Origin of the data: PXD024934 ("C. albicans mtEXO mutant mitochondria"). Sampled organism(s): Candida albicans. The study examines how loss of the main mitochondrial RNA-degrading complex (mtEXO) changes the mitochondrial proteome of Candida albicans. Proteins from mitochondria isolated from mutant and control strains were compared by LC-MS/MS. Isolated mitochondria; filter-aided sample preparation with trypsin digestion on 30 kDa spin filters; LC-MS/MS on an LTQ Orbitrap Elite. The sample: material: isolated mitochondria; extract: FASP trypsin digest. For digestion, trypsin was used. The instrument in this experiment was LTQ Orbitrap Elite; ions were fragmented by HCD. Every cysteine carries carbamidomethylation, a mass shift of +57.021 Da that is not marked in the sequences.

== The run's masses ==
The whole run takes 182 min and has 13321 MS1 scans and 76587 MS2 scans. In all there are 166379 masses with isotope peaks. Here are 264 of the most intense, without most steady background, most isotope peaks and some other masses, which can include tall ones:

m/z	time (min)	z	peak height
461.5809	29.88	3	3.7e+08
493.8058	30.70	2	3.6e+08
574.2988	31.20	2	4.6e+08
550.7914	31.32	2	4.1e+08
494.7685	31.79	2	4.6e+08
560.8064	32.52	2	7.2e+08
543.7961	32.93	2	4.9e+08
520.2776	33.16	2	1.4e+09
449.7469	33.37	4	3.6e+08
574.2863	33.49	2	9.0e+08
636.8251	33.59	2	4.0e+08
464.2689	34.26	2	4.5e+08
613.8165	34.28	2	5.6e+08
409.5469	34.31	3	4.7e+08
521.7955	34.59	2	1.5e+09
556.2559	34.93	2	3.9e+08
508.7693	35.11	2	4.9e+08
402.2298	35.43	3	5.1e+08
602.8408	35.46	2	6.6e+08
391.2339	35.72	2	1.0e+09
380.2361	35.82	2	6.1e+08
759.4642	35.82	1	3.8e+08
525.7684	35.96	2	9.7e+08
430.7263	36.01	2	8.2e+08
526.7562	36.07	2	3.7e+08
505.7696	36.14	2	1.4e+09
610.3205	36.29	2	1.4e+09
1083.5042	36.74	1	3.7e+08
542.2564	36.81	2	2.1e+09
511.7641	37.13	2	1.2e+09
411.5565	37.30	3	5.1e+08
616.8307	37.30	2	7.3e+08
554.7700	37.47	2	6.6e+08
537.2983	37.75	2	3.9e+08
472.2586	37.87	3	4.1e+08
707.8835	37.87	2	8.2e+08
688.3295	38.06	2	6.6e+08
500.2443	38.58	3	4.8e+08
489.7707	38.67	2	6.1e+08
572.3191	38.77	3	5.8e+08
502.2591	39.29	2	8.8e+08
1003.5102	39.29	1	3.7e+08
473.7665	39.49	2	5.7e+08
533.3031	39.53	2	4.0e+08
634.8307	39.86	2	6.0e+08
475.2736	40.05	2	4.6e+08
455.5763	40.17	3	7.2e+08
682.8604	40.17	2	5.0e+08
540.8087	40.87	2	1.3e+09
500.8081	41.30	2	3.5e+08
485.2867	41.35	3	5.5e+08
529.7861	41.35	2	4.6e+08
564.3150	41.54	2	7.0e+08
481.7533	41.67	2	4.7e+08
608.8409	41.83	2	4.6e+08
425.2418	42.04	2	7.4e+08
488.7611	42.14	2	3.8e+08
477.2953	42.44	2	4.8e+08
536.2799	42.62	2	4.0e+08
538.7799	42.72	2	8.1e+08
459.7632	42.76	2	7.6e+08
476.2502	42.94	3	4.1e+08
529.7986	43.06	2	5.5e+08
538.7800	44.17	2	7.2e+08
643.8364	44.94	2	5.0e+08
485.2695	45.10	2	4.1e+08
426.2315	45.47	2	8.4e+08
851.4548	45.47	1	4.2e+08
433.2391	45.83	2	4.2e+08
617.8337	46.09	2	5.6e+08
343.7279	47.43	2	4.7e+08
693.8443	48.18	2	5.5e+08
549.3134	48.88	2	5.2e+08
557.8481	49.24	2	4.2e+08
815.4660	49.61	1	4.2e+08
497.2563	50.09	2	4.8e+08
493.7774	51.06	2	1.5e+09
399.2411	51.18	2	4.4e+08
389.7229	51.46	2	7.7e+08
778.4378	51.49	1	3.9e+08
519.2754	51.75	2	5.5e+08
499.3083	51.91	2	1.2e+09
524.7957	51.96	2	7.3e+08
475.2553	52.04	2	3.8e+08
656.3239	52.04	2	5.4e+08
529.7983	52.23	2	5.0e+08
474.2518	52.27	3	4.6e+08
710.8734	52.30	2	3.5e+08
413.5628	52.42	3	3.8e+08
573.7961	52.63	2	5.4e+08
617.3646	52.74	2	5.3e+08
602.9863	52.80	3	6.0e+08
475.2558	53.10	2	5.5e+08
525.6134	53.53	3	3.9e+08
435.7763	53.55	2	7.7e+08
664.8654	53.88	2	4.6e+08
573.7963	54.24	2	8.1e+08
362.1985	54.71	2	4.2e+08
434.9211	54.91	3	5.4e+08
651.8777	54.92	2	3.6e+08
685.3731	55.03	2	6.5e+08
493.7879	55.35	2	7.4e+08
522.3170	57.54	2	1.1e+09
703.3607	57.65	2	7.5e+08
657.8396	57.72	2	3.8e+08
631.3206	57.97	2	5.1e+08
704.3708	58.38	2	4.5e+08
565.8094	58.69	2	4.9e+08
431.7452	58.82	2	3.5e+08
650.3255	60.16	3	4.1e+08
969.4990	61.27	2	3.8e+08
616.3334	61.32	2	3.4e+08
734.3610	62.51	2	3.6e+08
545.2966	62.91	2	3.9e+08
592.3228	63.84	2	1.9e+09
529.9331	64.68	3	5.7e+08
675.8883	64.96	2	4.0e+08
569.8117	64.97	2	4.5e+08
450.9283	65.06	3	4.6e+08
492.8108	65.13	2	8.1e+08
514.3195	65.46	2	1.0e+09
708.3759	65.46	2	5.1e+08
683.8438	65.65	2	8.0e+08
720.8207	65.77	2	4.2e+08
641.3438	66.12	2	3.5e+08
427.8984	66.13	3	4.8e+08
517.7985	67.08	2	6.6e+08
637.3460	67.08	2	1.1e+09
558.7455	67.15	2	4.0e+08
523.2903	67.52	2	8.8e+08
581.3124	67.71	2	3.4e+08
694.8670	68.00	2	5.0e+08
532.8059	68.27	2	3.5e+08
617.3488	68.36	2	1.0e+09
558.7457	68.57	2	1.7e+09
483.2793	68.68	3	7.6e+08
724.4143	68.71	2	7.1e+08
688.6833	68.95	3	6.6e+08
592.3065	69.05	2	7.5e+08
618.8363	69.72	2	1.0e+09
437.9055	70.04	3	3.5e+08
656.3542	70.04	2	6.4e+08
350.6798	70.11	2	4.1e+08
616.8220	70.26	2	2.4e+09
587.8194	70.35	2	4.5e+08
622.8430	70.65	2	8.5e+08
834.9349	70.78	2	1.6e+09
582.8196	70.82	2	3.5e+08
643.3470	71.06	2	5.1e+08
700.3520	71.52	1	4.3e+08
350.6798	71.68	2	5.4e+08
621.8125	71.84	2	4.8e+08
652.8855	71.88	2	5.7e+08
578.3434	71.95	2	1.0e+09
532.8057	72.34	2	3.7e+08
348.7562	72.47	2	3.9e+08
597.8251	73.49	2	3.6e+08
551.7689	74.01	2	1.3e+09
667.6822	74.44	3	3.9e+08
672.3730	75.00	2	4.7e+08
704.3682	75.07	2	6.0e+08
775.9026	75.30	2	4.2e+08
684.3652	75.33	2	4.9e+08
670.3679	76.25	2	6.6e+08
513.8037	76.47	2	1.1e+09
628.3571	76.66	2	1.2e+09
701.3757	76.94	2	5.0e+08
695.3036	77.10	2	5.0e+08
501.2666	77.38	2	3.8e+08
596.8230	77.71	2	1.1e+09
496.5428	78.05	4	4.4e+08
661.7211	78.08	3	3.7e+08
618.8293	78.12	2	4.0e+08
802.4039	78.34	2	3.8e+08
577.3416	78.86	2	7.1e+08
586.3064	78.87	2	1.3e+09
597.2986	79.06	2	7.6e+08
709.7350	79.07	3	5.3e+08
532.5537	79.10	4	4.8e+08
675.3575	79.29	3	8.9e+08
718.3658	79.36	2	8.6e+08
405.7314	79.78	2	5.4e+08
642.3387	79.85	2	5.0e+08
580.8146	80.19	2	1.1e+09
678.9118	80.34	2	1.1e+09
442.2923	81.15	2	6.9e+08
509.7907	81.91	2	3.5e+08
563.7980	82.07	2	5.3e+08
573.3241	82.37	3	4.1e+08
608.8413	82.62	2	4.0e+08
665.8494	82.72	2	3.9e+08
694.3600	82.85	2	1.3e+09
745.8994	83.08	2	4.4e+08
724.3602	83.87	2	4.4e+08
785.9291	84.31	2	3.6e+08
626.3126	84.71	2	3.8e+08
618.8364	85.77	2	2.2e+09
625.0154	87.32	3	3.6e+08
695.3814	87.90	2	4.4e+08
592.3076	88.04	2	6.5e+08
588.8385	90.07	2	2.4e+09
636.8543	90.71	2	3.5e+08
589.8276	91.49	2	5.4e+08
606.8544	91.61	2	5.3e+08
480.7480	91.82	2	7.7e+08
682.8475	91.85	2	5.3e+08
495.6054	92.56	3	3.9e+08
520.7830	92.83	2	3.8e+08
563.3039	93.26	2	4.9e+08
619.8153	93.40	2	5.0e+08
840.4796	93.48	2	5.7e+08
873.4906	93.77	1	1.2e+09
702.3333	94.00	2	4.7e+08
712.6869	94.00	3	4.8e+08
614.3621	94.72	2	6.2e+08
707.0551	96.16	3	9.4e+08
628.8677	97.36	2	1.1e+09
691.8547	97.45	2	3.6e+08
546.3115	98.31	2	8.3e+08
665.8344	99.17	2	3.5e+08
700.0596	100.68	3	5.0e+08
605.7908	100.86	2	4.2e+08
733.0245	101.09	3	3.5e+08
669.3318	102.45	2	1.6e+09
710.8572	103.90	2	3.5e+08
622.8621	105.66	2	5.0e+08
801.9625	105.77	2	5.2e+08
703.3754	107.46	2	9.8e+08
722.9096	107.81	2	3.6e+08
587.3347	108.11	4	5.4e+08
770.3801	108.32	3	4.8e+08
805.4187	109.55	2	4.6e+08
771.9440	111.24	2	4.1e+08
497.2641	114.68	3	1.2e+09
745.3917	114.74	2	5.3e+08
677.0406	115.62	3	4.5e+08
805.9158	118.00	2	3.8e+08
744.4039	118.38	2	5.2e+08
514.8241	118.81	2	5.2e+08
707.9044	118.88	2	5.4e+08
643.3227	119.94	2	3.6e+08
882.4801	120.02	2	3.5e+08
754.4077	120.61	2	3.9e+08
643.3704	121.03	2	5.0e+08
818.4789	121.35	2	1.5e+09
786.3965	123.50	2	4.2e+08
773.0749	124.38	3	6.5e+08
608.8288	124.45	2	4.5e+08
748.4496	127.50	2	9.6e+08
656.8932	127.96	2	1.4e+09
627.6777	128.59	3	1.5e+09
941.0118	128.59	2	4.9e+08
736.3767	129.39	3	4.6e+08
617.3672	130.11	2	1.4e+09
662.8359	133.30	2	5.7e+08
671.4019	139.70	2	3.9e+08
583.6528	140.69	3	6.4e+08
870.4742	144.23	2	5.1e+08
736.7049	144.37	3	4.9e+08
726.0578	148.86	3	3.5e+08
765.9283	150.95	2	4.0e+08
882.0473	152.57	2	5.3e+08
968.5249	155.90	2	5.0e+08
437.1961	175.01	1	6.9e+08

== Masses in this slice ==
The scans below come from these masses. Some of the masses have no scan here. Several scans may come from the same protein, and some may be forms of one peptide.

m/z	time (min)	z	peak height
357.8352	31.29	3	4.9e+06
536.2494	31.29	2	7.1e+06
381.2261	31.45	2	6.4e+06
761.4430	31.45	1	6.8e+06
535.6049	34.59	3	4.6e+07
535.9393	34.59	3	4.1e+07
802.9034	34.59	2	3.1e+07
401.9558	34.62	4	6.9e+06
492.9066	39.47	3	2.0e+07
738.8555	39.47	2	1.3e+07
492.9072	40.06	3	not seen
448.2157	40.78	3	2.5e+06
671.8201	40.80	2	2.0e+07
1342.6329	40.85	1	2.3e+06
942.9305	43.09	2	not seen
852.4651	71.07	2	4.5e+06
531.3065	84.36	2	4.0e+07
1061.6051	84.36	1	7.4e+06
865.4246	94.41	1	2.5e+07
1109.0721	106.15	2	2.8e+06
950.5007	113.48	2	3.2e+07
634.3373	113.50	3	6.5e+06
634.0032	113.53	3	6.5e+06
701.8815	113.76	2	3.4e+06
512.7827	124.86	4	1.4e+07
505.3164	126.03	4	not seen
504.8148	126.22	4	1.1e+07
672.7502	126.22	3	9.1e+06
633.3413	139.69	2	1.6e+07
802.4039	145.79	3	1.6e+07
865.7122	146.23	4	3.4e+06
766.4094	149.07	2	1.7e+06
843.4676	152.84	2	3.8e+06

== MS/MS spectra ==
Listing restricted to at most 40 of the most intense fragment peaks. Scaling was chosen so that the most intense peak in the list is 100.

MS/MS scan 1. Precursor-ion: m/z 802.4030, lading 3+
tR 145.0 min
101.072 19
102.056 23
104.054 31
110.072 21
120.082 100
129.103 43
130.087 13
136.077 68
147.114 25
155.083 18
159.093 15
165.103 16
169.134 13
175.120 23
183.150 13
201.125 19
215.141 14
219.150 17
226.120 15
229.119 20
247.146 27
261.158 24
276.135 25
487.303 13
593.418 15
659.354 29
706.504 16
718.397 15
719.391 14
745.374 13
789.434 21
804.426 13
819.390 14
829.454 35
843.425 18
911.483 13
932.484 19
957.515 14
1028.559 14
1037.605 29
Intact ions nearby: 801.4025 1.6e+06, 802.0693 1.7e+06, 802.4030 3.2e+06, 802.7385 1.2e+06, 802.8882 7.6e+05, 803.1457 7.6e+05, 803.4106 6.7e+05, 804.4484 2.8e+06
Marked peaks: no ion series assigned
Ranked matches: unknown

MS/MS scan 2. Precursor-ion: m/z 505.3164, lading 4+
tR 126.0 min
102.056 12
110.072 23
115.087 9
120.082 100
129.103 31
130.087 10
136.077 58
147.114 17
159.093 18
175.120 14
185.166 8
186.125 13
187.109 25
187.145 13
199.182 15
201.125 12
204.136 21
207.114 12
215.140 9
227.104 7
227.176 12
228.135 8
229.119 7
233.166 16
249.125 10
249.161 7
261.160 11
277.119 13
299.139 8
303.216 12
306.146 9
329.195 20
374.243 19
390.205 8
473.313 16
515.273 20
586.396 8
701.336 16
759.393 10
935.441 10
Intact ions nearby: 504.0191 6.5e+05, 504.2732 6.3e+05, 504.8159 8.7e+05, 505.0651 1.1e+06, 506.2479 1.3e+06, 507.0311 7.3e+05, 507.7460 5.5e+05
Marked peaks: [(120.082, "imm(F)"), (129.103, "y1-H2O"), (187.109, "y2-NH3"), (110.072, "imm(H)"), (204.136, "y2"), (374.243, "y4"), (147.114, "y1"), (233.166, "a2"), (473.313, "y5"), (199.182, "int LI-CO"), (277.119, "int FE"), (186.125, "y2-H2O"), (102.056, "imm(E)"), (227.176, "int LI"), (261.160, "b2"), (130.087, "y1-NH3"), (249.125, "int FE-CO"), (390.205, "b3"), (228.135, "int GLG"), (586.396, "y6"), (227.104, "int PE")]
Ranked matches: {"IFELIHPKPEILIVGLGK via the M+2 peak": "fairly high, 90%"}

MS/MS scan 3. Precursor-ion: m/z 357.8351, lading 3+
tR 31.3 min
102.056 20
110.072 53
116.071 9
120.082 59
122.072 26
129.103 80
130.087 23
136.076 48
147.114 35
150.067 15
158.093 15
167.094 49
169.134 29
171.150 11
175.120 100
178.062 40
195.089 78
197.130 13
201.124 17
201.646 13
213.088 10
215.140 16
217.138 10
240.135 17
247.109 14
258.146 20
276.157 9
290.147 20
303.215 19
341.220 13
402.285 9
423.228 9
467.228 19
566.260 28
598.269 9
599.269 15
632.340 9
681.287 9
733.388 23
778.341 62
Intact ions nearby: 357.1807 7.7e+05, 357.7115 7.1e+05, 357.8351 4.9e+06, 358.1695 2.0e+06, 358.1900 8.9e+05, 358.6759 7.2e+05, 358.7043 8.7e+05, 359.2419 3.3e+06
Marked peaks: [(175.120, "y1"), (129.103, "a2"), (778.341, "y6"), (120.082, "imm(F)"), (110.072, "imm(H)"), (566.260, "y4"), (290.147, "y2"), (102.056, "imm(E)"), (158.093, "y1-NH3"), (681.287, "y5")]
Ranked matches: {"VGHPDFEDR": "high, 99%"}

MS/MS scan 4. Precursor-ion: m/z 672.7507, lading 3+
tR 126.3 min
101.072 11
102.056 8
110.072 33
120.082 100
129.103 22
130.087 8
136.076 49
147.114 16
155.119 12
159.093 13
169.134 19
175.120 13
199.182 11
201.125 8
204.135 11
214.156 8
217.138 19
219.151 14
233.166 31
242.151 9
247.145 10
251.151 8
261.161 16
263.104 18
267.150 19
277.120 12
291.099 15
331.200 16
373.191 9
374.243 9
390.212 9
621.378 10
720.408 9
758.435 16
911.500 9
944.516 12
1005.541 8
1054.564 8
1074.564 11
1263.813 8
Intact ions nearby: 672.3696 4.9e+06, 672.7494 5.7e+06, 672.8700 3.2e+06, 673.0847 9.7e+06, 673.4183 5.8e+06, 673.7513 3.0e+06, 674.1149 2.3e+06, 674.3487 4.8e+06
Marked peaks: [(120.082, "imm(F)"), (110.072, "imm(H)"), (233.166, "a2"), (129.103, "y1-H2O"), (147.114, "y1"), (261.161, "b2"), (204.135, "y2"), (374.243, "y4"), (130.087, "y1-NH3"), (1263.813, "y12"), (102.056, "imm(E)")]
Ranked matches: {"IFELIHPKPEILIVGLGK": "fairly high, 90%"}

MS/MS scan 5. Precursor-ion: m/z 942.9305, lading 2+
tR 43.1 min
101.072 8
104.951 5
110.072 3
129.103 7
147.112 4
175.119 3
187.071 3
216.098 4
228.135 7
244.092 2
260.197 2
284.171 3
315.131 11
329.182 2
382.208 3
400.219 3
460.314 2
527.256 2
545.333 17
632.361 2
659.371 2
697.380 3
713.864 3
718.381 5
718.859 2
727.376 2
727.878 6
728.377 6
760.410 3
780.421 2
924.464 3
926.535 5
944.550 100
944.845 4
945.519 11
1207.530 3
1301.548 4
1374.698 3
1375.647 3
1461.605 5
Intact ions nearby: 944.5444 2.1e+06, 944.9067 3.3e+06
Marked peaks: [(228.135, "b2"), (129.103, "y1-H2O"), (147.112, "y1"), (1207.530, "y12"), (460.314, "y4"), (632.361, "y6"), (260.197, "y2"), (329.182, "b3")]
Ranked matches: {"INTSSSSSSNDGDGDSIIK via the M+1 peak": "fairly high, 90%"}

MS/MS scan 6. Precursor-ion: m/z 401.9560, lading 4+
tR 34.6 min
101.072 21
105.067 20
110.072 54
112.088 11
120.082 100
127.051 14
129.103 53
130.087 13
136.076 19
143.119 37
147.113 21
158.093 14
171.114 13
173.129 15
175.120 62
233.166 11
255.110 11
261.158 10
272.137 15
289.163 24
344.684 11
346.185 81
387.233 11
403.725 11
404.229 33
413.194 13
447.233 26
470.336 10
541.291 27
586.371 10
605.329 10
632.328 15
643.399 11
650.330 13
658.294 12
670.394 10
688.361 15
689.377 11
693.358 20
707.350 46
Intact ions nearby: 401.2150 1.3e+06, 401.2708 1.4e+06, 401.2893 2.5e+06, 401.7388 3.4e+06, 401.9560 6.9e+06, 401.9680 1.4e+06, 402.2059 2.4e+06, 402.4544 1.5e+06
Marked peaks: [(120.082, "imm(F)"), (346.185, "y3"), (175.120, "y1"), (110.072, "imm(H)"), (404.229, "b3"), (541.291, "b4"), (447.233, "y4"), (289.163, "y2"), (101.072, "imm(Q)"), (688.361, "b5"), (272.137, "y2-NH3"), (158.093, "y1-NH3"), (413.194, "int FQH"), (658.294, "y7-H2O"), (112.088, "imm(R-NH3)"), (344.684, "b5^2")]
Ranked matches: {"KFQHFIQGGDTGNR": "high, 99%"}

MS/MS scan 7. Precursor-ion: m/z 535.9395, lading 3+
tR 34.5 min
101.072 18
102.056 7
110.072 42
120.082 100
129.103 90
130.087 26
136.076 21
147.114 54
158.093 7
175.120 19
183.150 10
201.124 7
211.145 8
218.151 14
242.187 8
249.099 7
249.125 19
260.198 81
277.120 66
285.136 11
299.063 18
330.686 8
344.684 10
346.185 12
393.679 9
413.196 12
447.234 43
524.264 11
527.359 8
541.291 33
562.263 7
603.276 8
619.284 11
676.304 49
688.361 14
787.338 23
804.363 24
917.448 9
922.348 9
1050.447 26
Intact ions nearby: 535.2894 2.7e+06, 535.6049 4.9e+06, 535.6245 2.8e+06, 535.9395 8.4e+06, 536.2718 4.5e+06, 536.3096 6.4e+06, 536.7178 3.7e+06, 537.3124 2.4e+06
Marked peaks: [(120.082, "imm(F)"), (676.304, "y7"), (447.234, "y4"), (110.072, "imm(H)"), (541.291, "b4"), (804.363, "y8"), (787.338, "y8-NH3"), (175.120, "y1"), (101.072, "imm(Q)"), (688.361, "b5"), (413.196, "int FQH"), (346.185, "y3"), (619.284, "y6"), (285.136, "int HF"), (524.264, "b4-NH3"), (344.684, "b5^2"), (917.448, "y9"), (393.679, "y8-H2O^2"), (562.263, "y5"), (158.093, "y1-NH3")]
Ranked matches: {"KFQHFIQGGDTGNR via the M+1 peak": "high, 99%"}

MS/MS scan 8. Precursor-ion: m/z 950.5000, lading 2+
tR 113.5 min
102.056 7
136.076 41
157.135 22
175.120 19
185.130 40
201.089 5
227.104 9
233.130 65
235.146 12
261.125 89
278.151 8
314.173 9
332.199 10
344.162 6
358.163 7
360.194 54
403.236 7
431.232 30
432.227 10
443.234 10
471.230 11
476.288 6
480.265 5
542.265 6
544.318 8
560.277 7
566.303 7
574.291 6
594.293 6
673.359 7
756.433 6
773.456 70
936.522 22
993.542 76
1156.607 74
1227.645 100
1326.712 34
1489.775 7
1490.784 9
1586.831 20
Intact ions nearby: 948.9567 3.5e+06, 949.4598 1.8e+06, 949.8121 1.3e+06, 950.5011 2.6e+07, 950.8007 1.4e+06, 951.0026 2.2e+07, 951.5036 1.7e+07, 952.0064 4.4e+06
Marked peaks: [(1227.645, "y11"), (261.125, "int PY"), (993.542, "y9"), (1156.607, "y10"), (773.456, "y7"), (233.130, "int PY-CO"), (360.194, "int PYV"), (136.076, "imm(Y)"), (185.130, "b2"), (1326.712, "y12"), (431.232, "int PYVA"), (936.522, "y8"), (157.135, "a2"), (1586.831, "y14"), (175.120, "y1"), (314.173, "b3"), (227.104, "int EP"), (1490.784, "y13 M+1"), (1489.775, "y13"), (102.056, "imm(E)"), (673.359, "b6"), (756.433, "y7-NH3"), (594.293, "int PYVAY"), (574.291, "b5"), (476.288, "y4"), (201.089, "int AE")]
Ranked matches: {"LAEPYVAYGYPSLSTIR": "high, 99%"}

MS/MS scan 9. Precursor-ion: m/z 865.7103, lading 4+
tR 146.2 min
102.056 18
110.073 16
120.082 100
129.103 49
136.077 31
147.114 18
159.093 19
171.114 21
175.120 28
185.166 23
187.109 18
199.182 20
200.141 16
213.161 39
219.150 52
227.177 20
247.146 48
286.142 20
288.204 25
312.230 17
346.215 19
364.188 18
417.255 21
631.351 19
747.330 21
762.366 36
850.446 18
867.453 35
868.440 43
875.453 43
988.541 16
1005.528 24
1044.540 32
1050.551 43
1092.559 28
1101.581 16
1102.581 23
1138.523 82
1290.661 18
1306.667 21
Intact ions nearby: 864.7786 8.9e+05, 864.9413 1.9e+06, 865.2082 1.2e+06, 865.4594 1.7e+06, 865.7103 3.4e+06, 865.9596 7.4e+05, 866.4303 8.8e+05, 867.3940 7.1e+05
Marked peaks: [(120.082, "imm(F)"), (219.150, "a2"), (129.103, "y1-H2O"), (247.146, "b2"), (1050.551, "y9"), (1044.540, "y19^2"), (1092.559, "y20-NH3^2"), (417.255, "b4"), (286.142, "int AVD"), (346.215, "b3"), (631.351, "b6"), (102.056, "imm(E)"), (147.114, "y1"), (850.446, "y15^2")]
Ranked matches: {"FVVAVDVPSTELLTSEASFVTSKPFSESDLKK via the M+2 peak": "fairly high, 90%"}

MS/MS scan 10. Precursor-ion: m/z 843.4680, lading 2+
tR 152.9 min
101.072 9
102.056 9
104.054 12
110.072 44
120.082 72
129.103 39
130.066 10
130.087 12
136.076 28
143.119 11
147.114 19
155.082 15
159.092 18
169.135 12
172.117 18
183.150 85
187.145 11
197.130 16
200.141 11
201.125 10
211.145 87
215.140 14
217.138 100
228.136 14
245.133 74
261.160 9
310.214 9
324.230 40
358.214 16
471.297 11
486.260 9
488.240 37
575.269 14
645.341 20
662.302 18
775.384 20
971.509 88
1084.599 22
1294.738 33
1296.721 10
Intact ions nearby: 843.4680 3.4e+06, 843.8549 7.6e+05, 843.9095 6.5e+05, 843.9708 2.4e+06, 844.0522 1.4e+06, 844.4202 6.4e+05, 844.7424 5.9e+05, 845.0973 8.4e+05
Marked peaks: [(217.138, "a2"), (971.509, "y9"), (211.145, "int PI"), (183.150, "int PI-CO"), (245.133, "b2"), (120.082, "imm(F)"), (324.230, "int PIL"), (129.103, "y1-H2O"), (488.240, "y4"), (1294.738, "y12"), (1084.599, "y10"), (775.384, "y7"), (147.114, "y1"), (662.302, "y6"), (197.130, "int PV"), (358.214, "int IFP"), (575.269, "y5"), (130.087, "y1-NH3"), (104.054, "imm(M)"), (169.135, "int PV-CO"), (471.297, "int IFPI"), (201.125, "int IS"), (310.214, "int LPV"), (261.160, "int IF"), (102.056, "imm(E)"), (486.260, "y9^2")]
Ranked matches: {"MIFPILPVISSPEDK": "high, 99%"}

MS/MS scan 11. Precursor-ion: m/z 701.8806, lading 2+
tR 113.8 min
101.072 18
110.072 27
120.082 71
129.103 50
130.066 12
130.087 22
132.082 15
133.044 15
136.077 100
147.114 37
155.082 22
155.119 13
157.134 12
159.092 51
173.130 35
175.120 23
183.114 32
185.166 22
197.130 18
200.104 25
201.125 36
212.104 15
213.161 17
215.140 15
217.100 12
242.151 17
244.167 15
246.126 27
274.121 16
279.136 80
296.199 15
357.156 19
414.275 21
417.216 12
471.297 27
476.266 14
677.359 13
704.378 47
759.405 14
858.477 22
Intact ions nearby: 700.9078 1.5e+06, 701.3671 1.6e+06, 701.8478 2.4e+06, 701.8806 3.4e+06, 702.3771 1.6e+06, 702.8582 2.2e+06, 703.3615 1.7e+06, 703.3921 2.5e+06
Marked peaks: [(120.082, "imm(F)"), (159.092, "imm(W)"), (129.103, "y1-H2O"), (147.114, "y1"), (471.297, "y4"), (200.104, "b2"), (130.087, "y1-NH3"), (101.072, "imm(Q)")]
Ranked matches: {"AQWGASIAFPNIK": "fairly high, 90%"}

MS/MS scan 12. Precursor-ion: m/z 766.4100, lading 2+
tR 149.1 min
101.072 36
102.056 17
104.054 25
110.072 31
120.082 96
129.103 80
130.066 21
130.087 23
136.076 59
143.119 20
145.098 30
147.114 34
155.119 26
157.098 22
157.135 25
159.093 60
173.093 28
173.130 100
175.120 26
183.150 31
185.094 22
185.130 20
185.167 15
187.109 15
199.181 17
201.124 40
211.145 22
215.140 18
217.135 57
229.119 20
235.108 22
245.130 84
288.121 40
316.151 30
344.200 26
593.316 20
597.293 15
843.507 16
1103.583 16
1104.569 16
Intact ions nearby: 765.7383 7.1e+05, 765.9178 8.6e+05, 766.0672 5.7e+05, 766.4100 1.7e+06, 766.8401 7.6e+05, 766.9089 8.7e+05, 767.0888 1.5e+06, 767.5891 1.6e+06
Marked peaks: [(120.082, "imm(F)"), (129.103, "y1-H2O"), (147.114, "y1"), (110.072, "imm(H)"), (316.151, "b3"), (130.087, "y1-NH3"), (102.056, "imm(E)"), (1103.583, "y9")]
Ranked matches: {"SDIIEEFLHSTLK": "fairly high, 85%"}

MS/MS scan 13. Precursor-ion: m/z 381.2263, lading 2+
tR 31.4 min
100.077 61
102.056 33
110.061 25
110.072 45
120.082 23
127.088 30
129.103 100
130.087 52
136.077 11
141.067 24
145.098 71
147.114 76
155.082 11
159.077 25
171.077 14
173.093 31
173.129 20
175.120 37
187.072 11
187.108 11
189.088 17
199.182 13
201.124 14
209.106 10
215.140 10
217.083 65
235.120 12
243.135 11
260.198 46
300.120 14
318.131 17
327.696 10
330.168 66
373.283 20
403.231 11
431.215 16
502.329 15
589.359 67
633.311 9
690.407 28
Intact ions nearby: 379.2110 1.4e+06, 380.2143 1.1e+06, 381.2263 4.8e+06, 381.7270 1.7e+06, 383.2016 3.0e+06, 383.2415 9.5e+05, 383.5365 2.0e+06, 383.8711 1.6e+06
Marked peaks: [(129.103, "y1-H2O"), (147.114, "y1"), (145.098, "a2"), (589.359, "y5"), (330.168, "int SEL"), (130.087, "y1-NH3"), (260.198, "y2"), (102.056, "imm(E)"), (173.093, "b2"), (690.407, "y6"), (373.283, "y3"), (318.131, "int TSE"), (431.215, "int TSEL"), (502.329, "y4"), (300.120, "int TSE-H2O"), (155.082, "b2-H2O")]
Ranked matches: {"ATSELIK": "high, 98%"}

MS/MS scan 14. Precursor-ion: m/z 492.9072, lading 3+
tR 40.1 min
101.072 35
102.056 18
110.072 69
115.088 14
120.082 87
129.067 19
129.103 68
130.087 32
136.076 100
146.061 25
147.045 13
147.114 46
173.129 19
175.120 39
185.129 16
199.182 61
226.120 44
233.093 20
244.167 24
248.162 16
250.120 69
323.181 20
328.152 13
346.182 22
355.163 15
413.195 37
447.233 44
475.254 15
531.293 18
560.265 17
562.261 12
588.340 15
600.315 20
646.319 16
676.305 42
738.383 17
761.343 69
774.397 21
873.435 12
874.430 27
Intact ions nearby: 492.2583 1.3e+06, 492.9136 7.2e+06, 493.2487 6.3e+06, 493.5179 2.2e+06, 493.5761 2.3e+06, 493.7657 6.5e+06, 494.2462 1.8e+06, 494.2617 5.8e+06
Compared with scan 6, this peptide measures about 128.10 Da lighter. Shared peaks include that scan's y1, y3 and y4. Moved by the same mass: that scan's b4 to 413.195 (b3 here), b5 to 560.265 (b4 here).
Marked peaks: [(120.082, "imm(F)"), (110.072, "imm(H)"), (447.233, "y4"), (676.305, "y7"), (175.120, "y1"), (413.195, "b3"), (101.072, "imm(Q)"), (346.182, "y3"), (560.265, "b4"), (562.261, "y5")]
Ranked matches: {"FQHFIQGGDTGNR": "high, 99%"}

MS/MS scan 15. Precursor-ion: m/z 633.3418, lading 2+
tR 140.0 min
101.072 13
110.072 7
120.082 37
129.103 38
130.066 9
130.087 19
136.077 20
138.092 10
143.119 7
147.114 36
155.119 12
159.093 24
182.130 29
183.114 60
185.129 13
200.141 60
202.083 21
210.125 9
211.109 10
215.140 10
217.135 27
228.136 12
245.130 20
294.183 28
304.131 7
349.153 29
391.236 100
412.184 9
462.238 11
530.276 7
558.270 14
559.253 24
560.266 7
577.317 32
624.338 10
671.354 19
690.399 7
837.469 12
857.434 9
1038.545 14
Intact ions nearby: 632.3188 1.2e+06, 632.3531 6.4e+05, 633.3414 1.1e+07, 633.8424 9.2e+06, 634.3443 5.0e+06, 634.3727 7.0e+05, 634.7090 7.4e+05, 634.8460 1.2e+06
Marked peaks: [(391.236, "y3"), (200.141, "a2"), (129.103, "y1-H2O"), (120.082, "imm(F)"), (147.114, "y1"), (577.317, "y4"), (349.153, "int SNF"), (294.183, "y2"), (217.135, "int PF-CO"), (159.093, "imm(W)"), (559.253, "b5-NH3"), (202.083, "int SN"), (245.130, "int PF"), (671.354, "b6-H2O"), (130.087, "y1-NH3"), (558.270, "b5-H2O"), (1038.545, "y8"), (101.072, "a1"), (837.469, "y6"), (228.136, "b2"), (462.238, "int SNFL"), (624.338, "precursor-H2O^2"), (211.109, "b2-NH3"), (412.184, "b4-NH3"), (210.125, "b2-H2O"), (857.434, "b7-H2O"), (690.399, "y5")]
Ranked matches: {"QVSNFLWPFK": "high, 99%"}

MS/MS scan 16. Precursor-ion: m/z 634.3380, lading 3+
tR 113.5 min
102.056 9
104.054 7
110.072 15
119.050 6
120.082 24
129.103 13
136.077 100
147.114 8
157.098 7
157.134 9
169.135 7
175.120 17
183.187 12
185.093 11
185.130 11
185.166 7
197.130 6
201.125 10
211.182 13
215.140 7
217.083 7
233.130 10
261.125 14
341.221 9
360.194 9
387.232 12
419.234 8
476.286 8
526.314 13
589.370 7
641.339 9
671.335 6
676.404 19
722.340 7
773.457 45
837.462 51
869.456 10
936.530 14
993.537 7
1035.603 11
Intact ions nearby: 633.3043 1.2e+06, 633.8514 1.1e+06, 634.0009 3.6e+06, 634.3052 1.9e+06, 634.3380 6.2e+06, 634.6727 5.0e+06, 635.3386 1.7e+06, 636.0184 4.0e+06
Marked peaks: [(136.077, "imm(Y)"), (773.457, "y7"), (676.404, "y6"), (175.120, "y1"), (261.125, "int PY"), (936.530, "y8"), (387.232, "y7^2"), (185.130, "b2"), (185.093, "int PS"), (233.130, "int PY-CO"), (201.125, "int SL"), (102.056, "imm(E)"), (157.134, "a2"), (360.194, "int PYV"), (476.286, "y4"), (215.140, "int TI"), (157.098, "int PS-CO"), (993.537, "y9"), (589.370, "y5"), (197.130, "int TI-H2O")]
Ranked matches: {"LAEPYVAYGYPSLSTIR via the M+1 peak": "high, 99%"}

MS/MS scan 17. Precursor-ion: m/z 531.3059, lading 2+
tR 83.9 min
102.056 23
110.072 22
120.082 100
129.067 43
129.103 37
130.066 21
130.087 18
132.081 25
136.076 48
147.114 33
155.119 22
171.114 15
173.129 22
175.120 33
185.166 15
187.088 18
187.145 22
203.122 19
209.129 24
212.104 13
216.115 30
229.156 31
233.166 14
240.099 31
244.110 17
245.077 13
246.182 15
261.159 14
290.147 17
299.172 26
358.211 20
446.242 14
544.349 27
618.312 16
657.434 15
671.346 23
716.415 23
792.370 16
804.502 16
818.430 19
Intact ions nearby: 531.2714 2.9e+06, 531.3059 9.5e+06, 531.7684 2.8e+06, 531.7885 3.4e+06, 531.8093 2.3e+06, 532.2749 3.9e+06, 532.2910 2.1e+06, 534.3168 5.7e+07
Marked peaks: [(120.082, "imm(F)"), (129.103, "y1-H2O"), (147.114, "y1"), (240.099, "b2-H2O"), (229.156, "y2-NH3"), (544.349, "y5"), (299.172, "int INA"), (102.056, "a1"), (130.087, "y1-NH3"), (804.502, "y7"), (657.434, "y6"), (246.182, "y2"), (446.242, "int FINA")]
Ranked matches: {"EQFINALVK": "high, 99%"}

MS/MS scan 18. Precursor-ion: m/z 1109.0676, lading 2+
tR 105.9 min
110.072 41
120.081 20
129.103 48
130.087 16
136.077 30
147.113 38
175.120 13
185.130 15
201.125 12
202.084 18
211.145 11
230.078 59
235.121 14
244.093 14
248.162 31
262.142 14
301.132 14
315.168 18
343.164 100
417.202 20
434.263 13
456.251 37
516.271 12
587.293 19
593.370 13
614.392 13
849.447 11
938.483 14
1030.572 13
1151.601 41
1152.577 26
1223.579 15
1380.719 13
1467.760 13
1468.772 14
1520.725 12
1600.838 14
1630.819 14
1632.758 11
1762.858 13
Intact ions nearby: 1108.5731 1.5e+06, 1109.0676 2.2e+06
Marked peaks: [(343.164, "b3"), (230.078, "b2"), (129.103, "y1-H2O"), (1151.601, "y10"), (147.113, "y1"), (456.251, "b4"), (248.162, "y2"), (136.077, "imm(Y)"), (417.202, "int ESVT"), (587.293, "b5"), (315.168, "a3"), (202.084, "a2"), (130.087, "y1-NH3"), (1468.772, "y13 M+1"), (1467.760, "y13"), (434.263, "y4"), (201.125, "int VT")]
Ranked matches: {"NDILMYSTKPTNYIESVTK": "high, 99%"}

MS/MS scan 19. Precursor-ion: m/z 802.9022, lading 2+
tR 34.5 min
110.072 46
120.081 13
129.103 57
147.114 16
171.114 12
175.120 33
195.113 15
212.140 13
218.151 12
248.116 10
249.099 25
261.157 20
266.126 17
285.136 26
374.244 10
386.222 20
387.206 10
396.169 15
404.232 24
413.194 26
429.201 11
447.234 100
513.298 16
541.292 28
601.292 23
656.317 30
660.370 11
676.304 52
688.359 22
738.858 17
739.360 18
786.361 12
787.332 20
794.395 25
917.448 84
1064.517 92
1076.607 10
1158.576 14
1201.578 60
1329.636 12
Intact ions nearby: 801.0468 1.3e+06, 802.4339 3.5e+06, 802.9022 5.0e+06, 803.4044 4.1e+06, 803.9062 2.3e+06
Same neutral mass as scan 6, in a different charge state and at about the same time. Recurring here: that scan's b3, b4, b5, y1 and y4.
Marked peaks: [(447.234, "y4"), (1064.517, "y10"), (917.448, "y9"), (1201.578, "y11"), (676.304, "y7"), (110.072, "imm(H)"), (175.120, "y1"), (656.317, "y12-H2O^2"), (541.292, "b4"), (413.194, "int FQH"), (285.136, "int HF"), (794.395, "precursor-NH3^2"), (404.232, "b3"), (601.292, "y11^2"), (688.359, "b5"), (787.332, "y8-NH3"), (386.222, "b3-H2O"), (739.360, "y13^2 M+1"), (266.126, "int QH"), (738.858, "y13^2"), (513.298, "a4"), (1158.576, "b10"), (120.081, "imm(F)"), (1329.636, "y12"), (660.370, "a5"), (387.206, "b3-NH3")]
Ranked matches: {"KFQHFIQGGDTGNR": "high, 99%"}

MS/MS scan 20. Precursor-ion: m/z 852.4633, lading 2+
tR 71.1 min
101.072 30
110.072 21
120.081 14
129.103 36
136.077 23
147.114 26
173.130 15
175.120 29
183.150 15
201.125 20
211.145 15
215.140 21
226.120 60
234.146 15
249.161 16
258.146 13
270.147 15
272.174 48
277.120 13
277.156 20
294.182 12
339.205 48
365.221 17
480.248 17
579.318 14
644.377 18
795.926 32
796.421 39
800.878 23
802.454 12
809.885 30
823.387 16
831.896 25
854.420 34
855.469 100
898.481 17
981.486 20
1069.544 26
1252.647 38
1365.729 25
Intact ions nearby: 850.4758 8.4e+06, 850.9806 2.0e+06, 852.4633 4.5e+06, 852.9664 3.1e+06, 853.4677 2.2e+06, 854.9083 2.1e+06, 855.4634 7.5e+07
Marked peaks: [(339.205, "b3"), (796.421, "y16^2 M+1"), (1252.647, "y13"), (129.103, "y1-H2O"), (795.926, "y16^2"), (101.072, "imm(Q)"), (147.114, "y1"), (1365.729, "y14"), (981.486, "y10"), (183.150, "a2"), (234.146, "y2"), (211.145, "b2")]
Ranked matches: {"IPQIGTLNATTTTSASK": "fairly high, 90%"}

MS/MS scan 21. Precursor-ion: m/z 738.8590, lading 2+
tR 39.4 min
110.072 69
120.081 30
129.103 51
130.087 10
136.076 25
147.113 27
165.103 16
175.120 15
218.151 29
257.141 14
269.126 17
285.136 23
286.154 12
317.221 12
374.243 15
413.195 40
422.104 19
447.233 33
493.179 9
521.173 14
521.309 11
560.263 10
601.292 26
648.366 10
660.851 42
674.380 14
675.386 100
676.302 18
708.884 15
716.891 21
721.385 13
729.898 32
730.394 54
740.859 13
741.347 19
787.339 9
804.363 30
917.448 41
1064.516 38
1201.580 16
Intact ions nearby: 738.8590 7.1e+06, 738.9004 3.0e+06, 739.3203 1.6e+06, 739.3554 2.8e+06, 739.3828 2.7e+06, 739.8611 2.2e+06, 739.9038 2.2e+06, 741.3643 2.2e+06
The same neutral mass as scan 14, at another charge. The peaks in common include scan 14's b3, b4, y1, y4 and y7.
Marked peaks: [(110.072, "imm(H)"), (917.448, "y9"), (413.195, "b3"), (1064.516, "y10"), (447.233, "y4"), (120.081, "imm(F)"), (804.363, "y8"), (601.292, "y11^2"), (676.302, "y7"), (1201.580, "y11"), (175.120, "y1"), (560.263, "b4"), (787.339, "y8-NH3")]
Ranked matches: {"FQHFIQGGDTGNR": "high, 99%"}

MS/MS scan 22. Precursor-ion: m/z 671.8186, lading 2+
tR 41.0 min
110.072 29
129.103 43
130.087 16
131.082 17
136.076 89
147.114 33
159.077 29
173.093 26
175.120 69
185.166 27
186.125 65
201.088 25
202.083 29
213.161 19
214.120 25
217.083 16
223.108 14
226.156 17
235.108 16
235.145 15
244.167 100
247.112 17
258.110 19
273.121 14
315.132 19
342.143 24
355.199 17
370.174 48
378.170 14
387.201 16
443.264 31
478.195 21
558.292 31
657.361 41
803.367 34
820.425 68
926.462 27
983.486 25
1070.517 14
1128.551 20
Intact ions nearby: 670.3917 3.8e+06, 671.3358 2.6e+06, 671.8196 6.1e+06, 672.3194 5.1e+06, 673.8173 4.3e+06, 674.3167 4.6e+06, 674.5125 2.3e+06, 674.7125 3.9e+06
Marked peaks: [(244.167, "y2"), (136.076, "imm(Y)"), (820.425, "y7"), (129.103, "y1-H2O"), (657.361, "y6"), (147.114, "y1"), (558.292, "y5"), (443.264, "y4"), (202.083, "int SN"), (159.077, "b2"), (983.486, "y8"), (342.143, "b4-H2O"), (315.132, "int DAQ"), (131.082, "a2"), (355.199, "y3-NH3"), (226.156, "y2-H2O"), (130.087, "y1-NH3"), (378.170, "int YVD"), (1070.517, "y9"), (273.121, "b3")]
Ranked matches: {"ASNSYYVDAQPK": "high, 99%"}

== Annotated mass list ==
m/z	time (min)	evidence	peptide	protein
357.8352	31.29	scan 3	VGHPDFEDR	PRB1
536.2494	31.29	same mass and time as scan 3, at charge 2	VGHPDFEDR	PRB1
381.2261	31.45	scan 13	ATSELIK	RPL7A
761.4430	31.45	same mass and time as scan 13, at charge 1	ATSELIK	RPL7A
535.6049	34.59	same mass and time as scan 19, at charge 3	KFQHFIQGGDTGNR	RPL7A
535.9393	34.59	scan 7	KFQHFIQGGDTGNR via the M+1 peak	RPL7A
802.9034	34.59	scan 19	KFQHFIQGGDTGNR	RPL7A
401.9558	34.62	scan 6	KFQHFIQGGDTGNR	RPL7A
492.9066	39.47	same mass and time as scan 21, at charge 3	FQHFIQGGDTGNR	RPL7A
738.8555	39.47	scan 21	FQHFIQGGDTGNR	RPL7A
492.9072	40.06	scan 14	FQHFIQGGDTGNR	RPL7A
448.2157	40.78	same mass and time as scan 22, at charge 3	ASNSYYVDAQPK	RPL7A
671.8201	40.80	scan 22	ASNSYYVDAQPK	RPL7A
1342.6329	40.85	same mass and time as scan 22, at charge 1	ASNSYYVDAQPK	RPL7A
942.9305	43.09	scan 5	INTSSSSSSNDGDGDSIIK via the M+1 peak	NADH dehydrogenase [ubiquinone] 1 alpha subcomplex assembly factor 3 (A0A1D8PHR7)
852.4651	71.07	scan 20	IPQIGTLNATTTTSASK	NADH dehydrogenase [ubiquinone] 1 alpha subcomplex assembly factor 3 (A0A1D8PHR7)
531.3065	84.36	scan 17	EQFINALVK	RPL7A
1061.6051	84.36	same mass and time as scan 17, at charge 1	EQFINALVK	RPL7A
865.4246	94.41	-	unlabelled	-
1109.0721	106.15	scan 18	NDILMYSTKPTNYIESVTK	NADH dehydrogenase [ubiquinone] 1 alpha subcomplex assembly factor 3 (A0A1D8PHR7)
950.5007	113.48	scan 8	LAEPYVAYGYPSLSTIR	RPL7A
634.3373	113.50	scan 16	LAEPYVAYGYPSLSTIR via the M+1 peak	RPL7A
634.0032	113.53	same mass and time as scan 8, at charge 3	LAEPYVAYGYPSLSTIR	RPL7A
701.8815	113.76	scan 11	AQWGASIAFPNIK	PRB1
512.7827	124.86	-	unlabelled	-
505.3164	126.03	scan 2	IFELIHPKPEILIVGLGK via the M+2 peak	NADH dehydrogenase [ubiquinone] 1 alpha subcomplex assembly factor 3 (A0A1D8PHR7)
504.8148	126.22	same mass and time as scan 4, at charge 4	IFELIHPKPEILIVGLGK	NADH dehydrogenase [ubiquinone] 1 alpha subcomplex assembly factor 3 (A0A1D8PHR7)
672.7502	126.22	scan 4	IFELIHPKPEILIVGLGK	NADH dehydrogenase [ubiquinone] 1 alpha subcomplex assembly factor 3 (A0A1D8PHR7)
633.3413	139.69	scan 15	QVSNFLWPFK	RPL7A
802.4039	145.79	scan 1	unlabelled	-
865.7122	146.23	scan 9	FVVAVDVPSTELLTSEASFVTSKPFSESDLKK via the M+2 peak	HIS4
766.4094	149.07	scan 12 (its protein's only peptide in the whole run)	SDIIEEFLHSTLK	Telomere length regulation protein conserved domain-containing protein (A0A1D8PQI3) (rests on one peptide)
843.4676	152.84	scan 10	MIFPILPVISSPEDK	HIS4

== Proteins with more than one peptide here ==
- Scans 2, 4, 5, 18 and 20: 4 peptides of NADH dehydrogenase [ubiquinone] 1 alpha subcomplex assembly factor 3 (CAALFM_C206750CA, A0A1D8PHR7). These scans cover residues 70-88, 106-122 and 158-194 of its 246 residues.
- Scans 3 and 11: 2 peptides of Prb1p (PRB1, Q59Z57). These scans cover residues 205-226 of its 465 residues.
- Scans 6, 7, 8, 13, 14, 15, 16, 17, 19, 21 and 22: 7 peptides of Large ribosomal subunit protein uL30 (RPL7A, A0A1D8PDL6). These scans cover residues 69-80, 120-143, 195-204 and 216-238 of its 241 residues.
- Scans 9 and 10: 2 peptides of Histidine biosynthesis trifunctional protein (HIS4, O74712). These scans cover residues 1-15 and 94-125 of its 838 residues.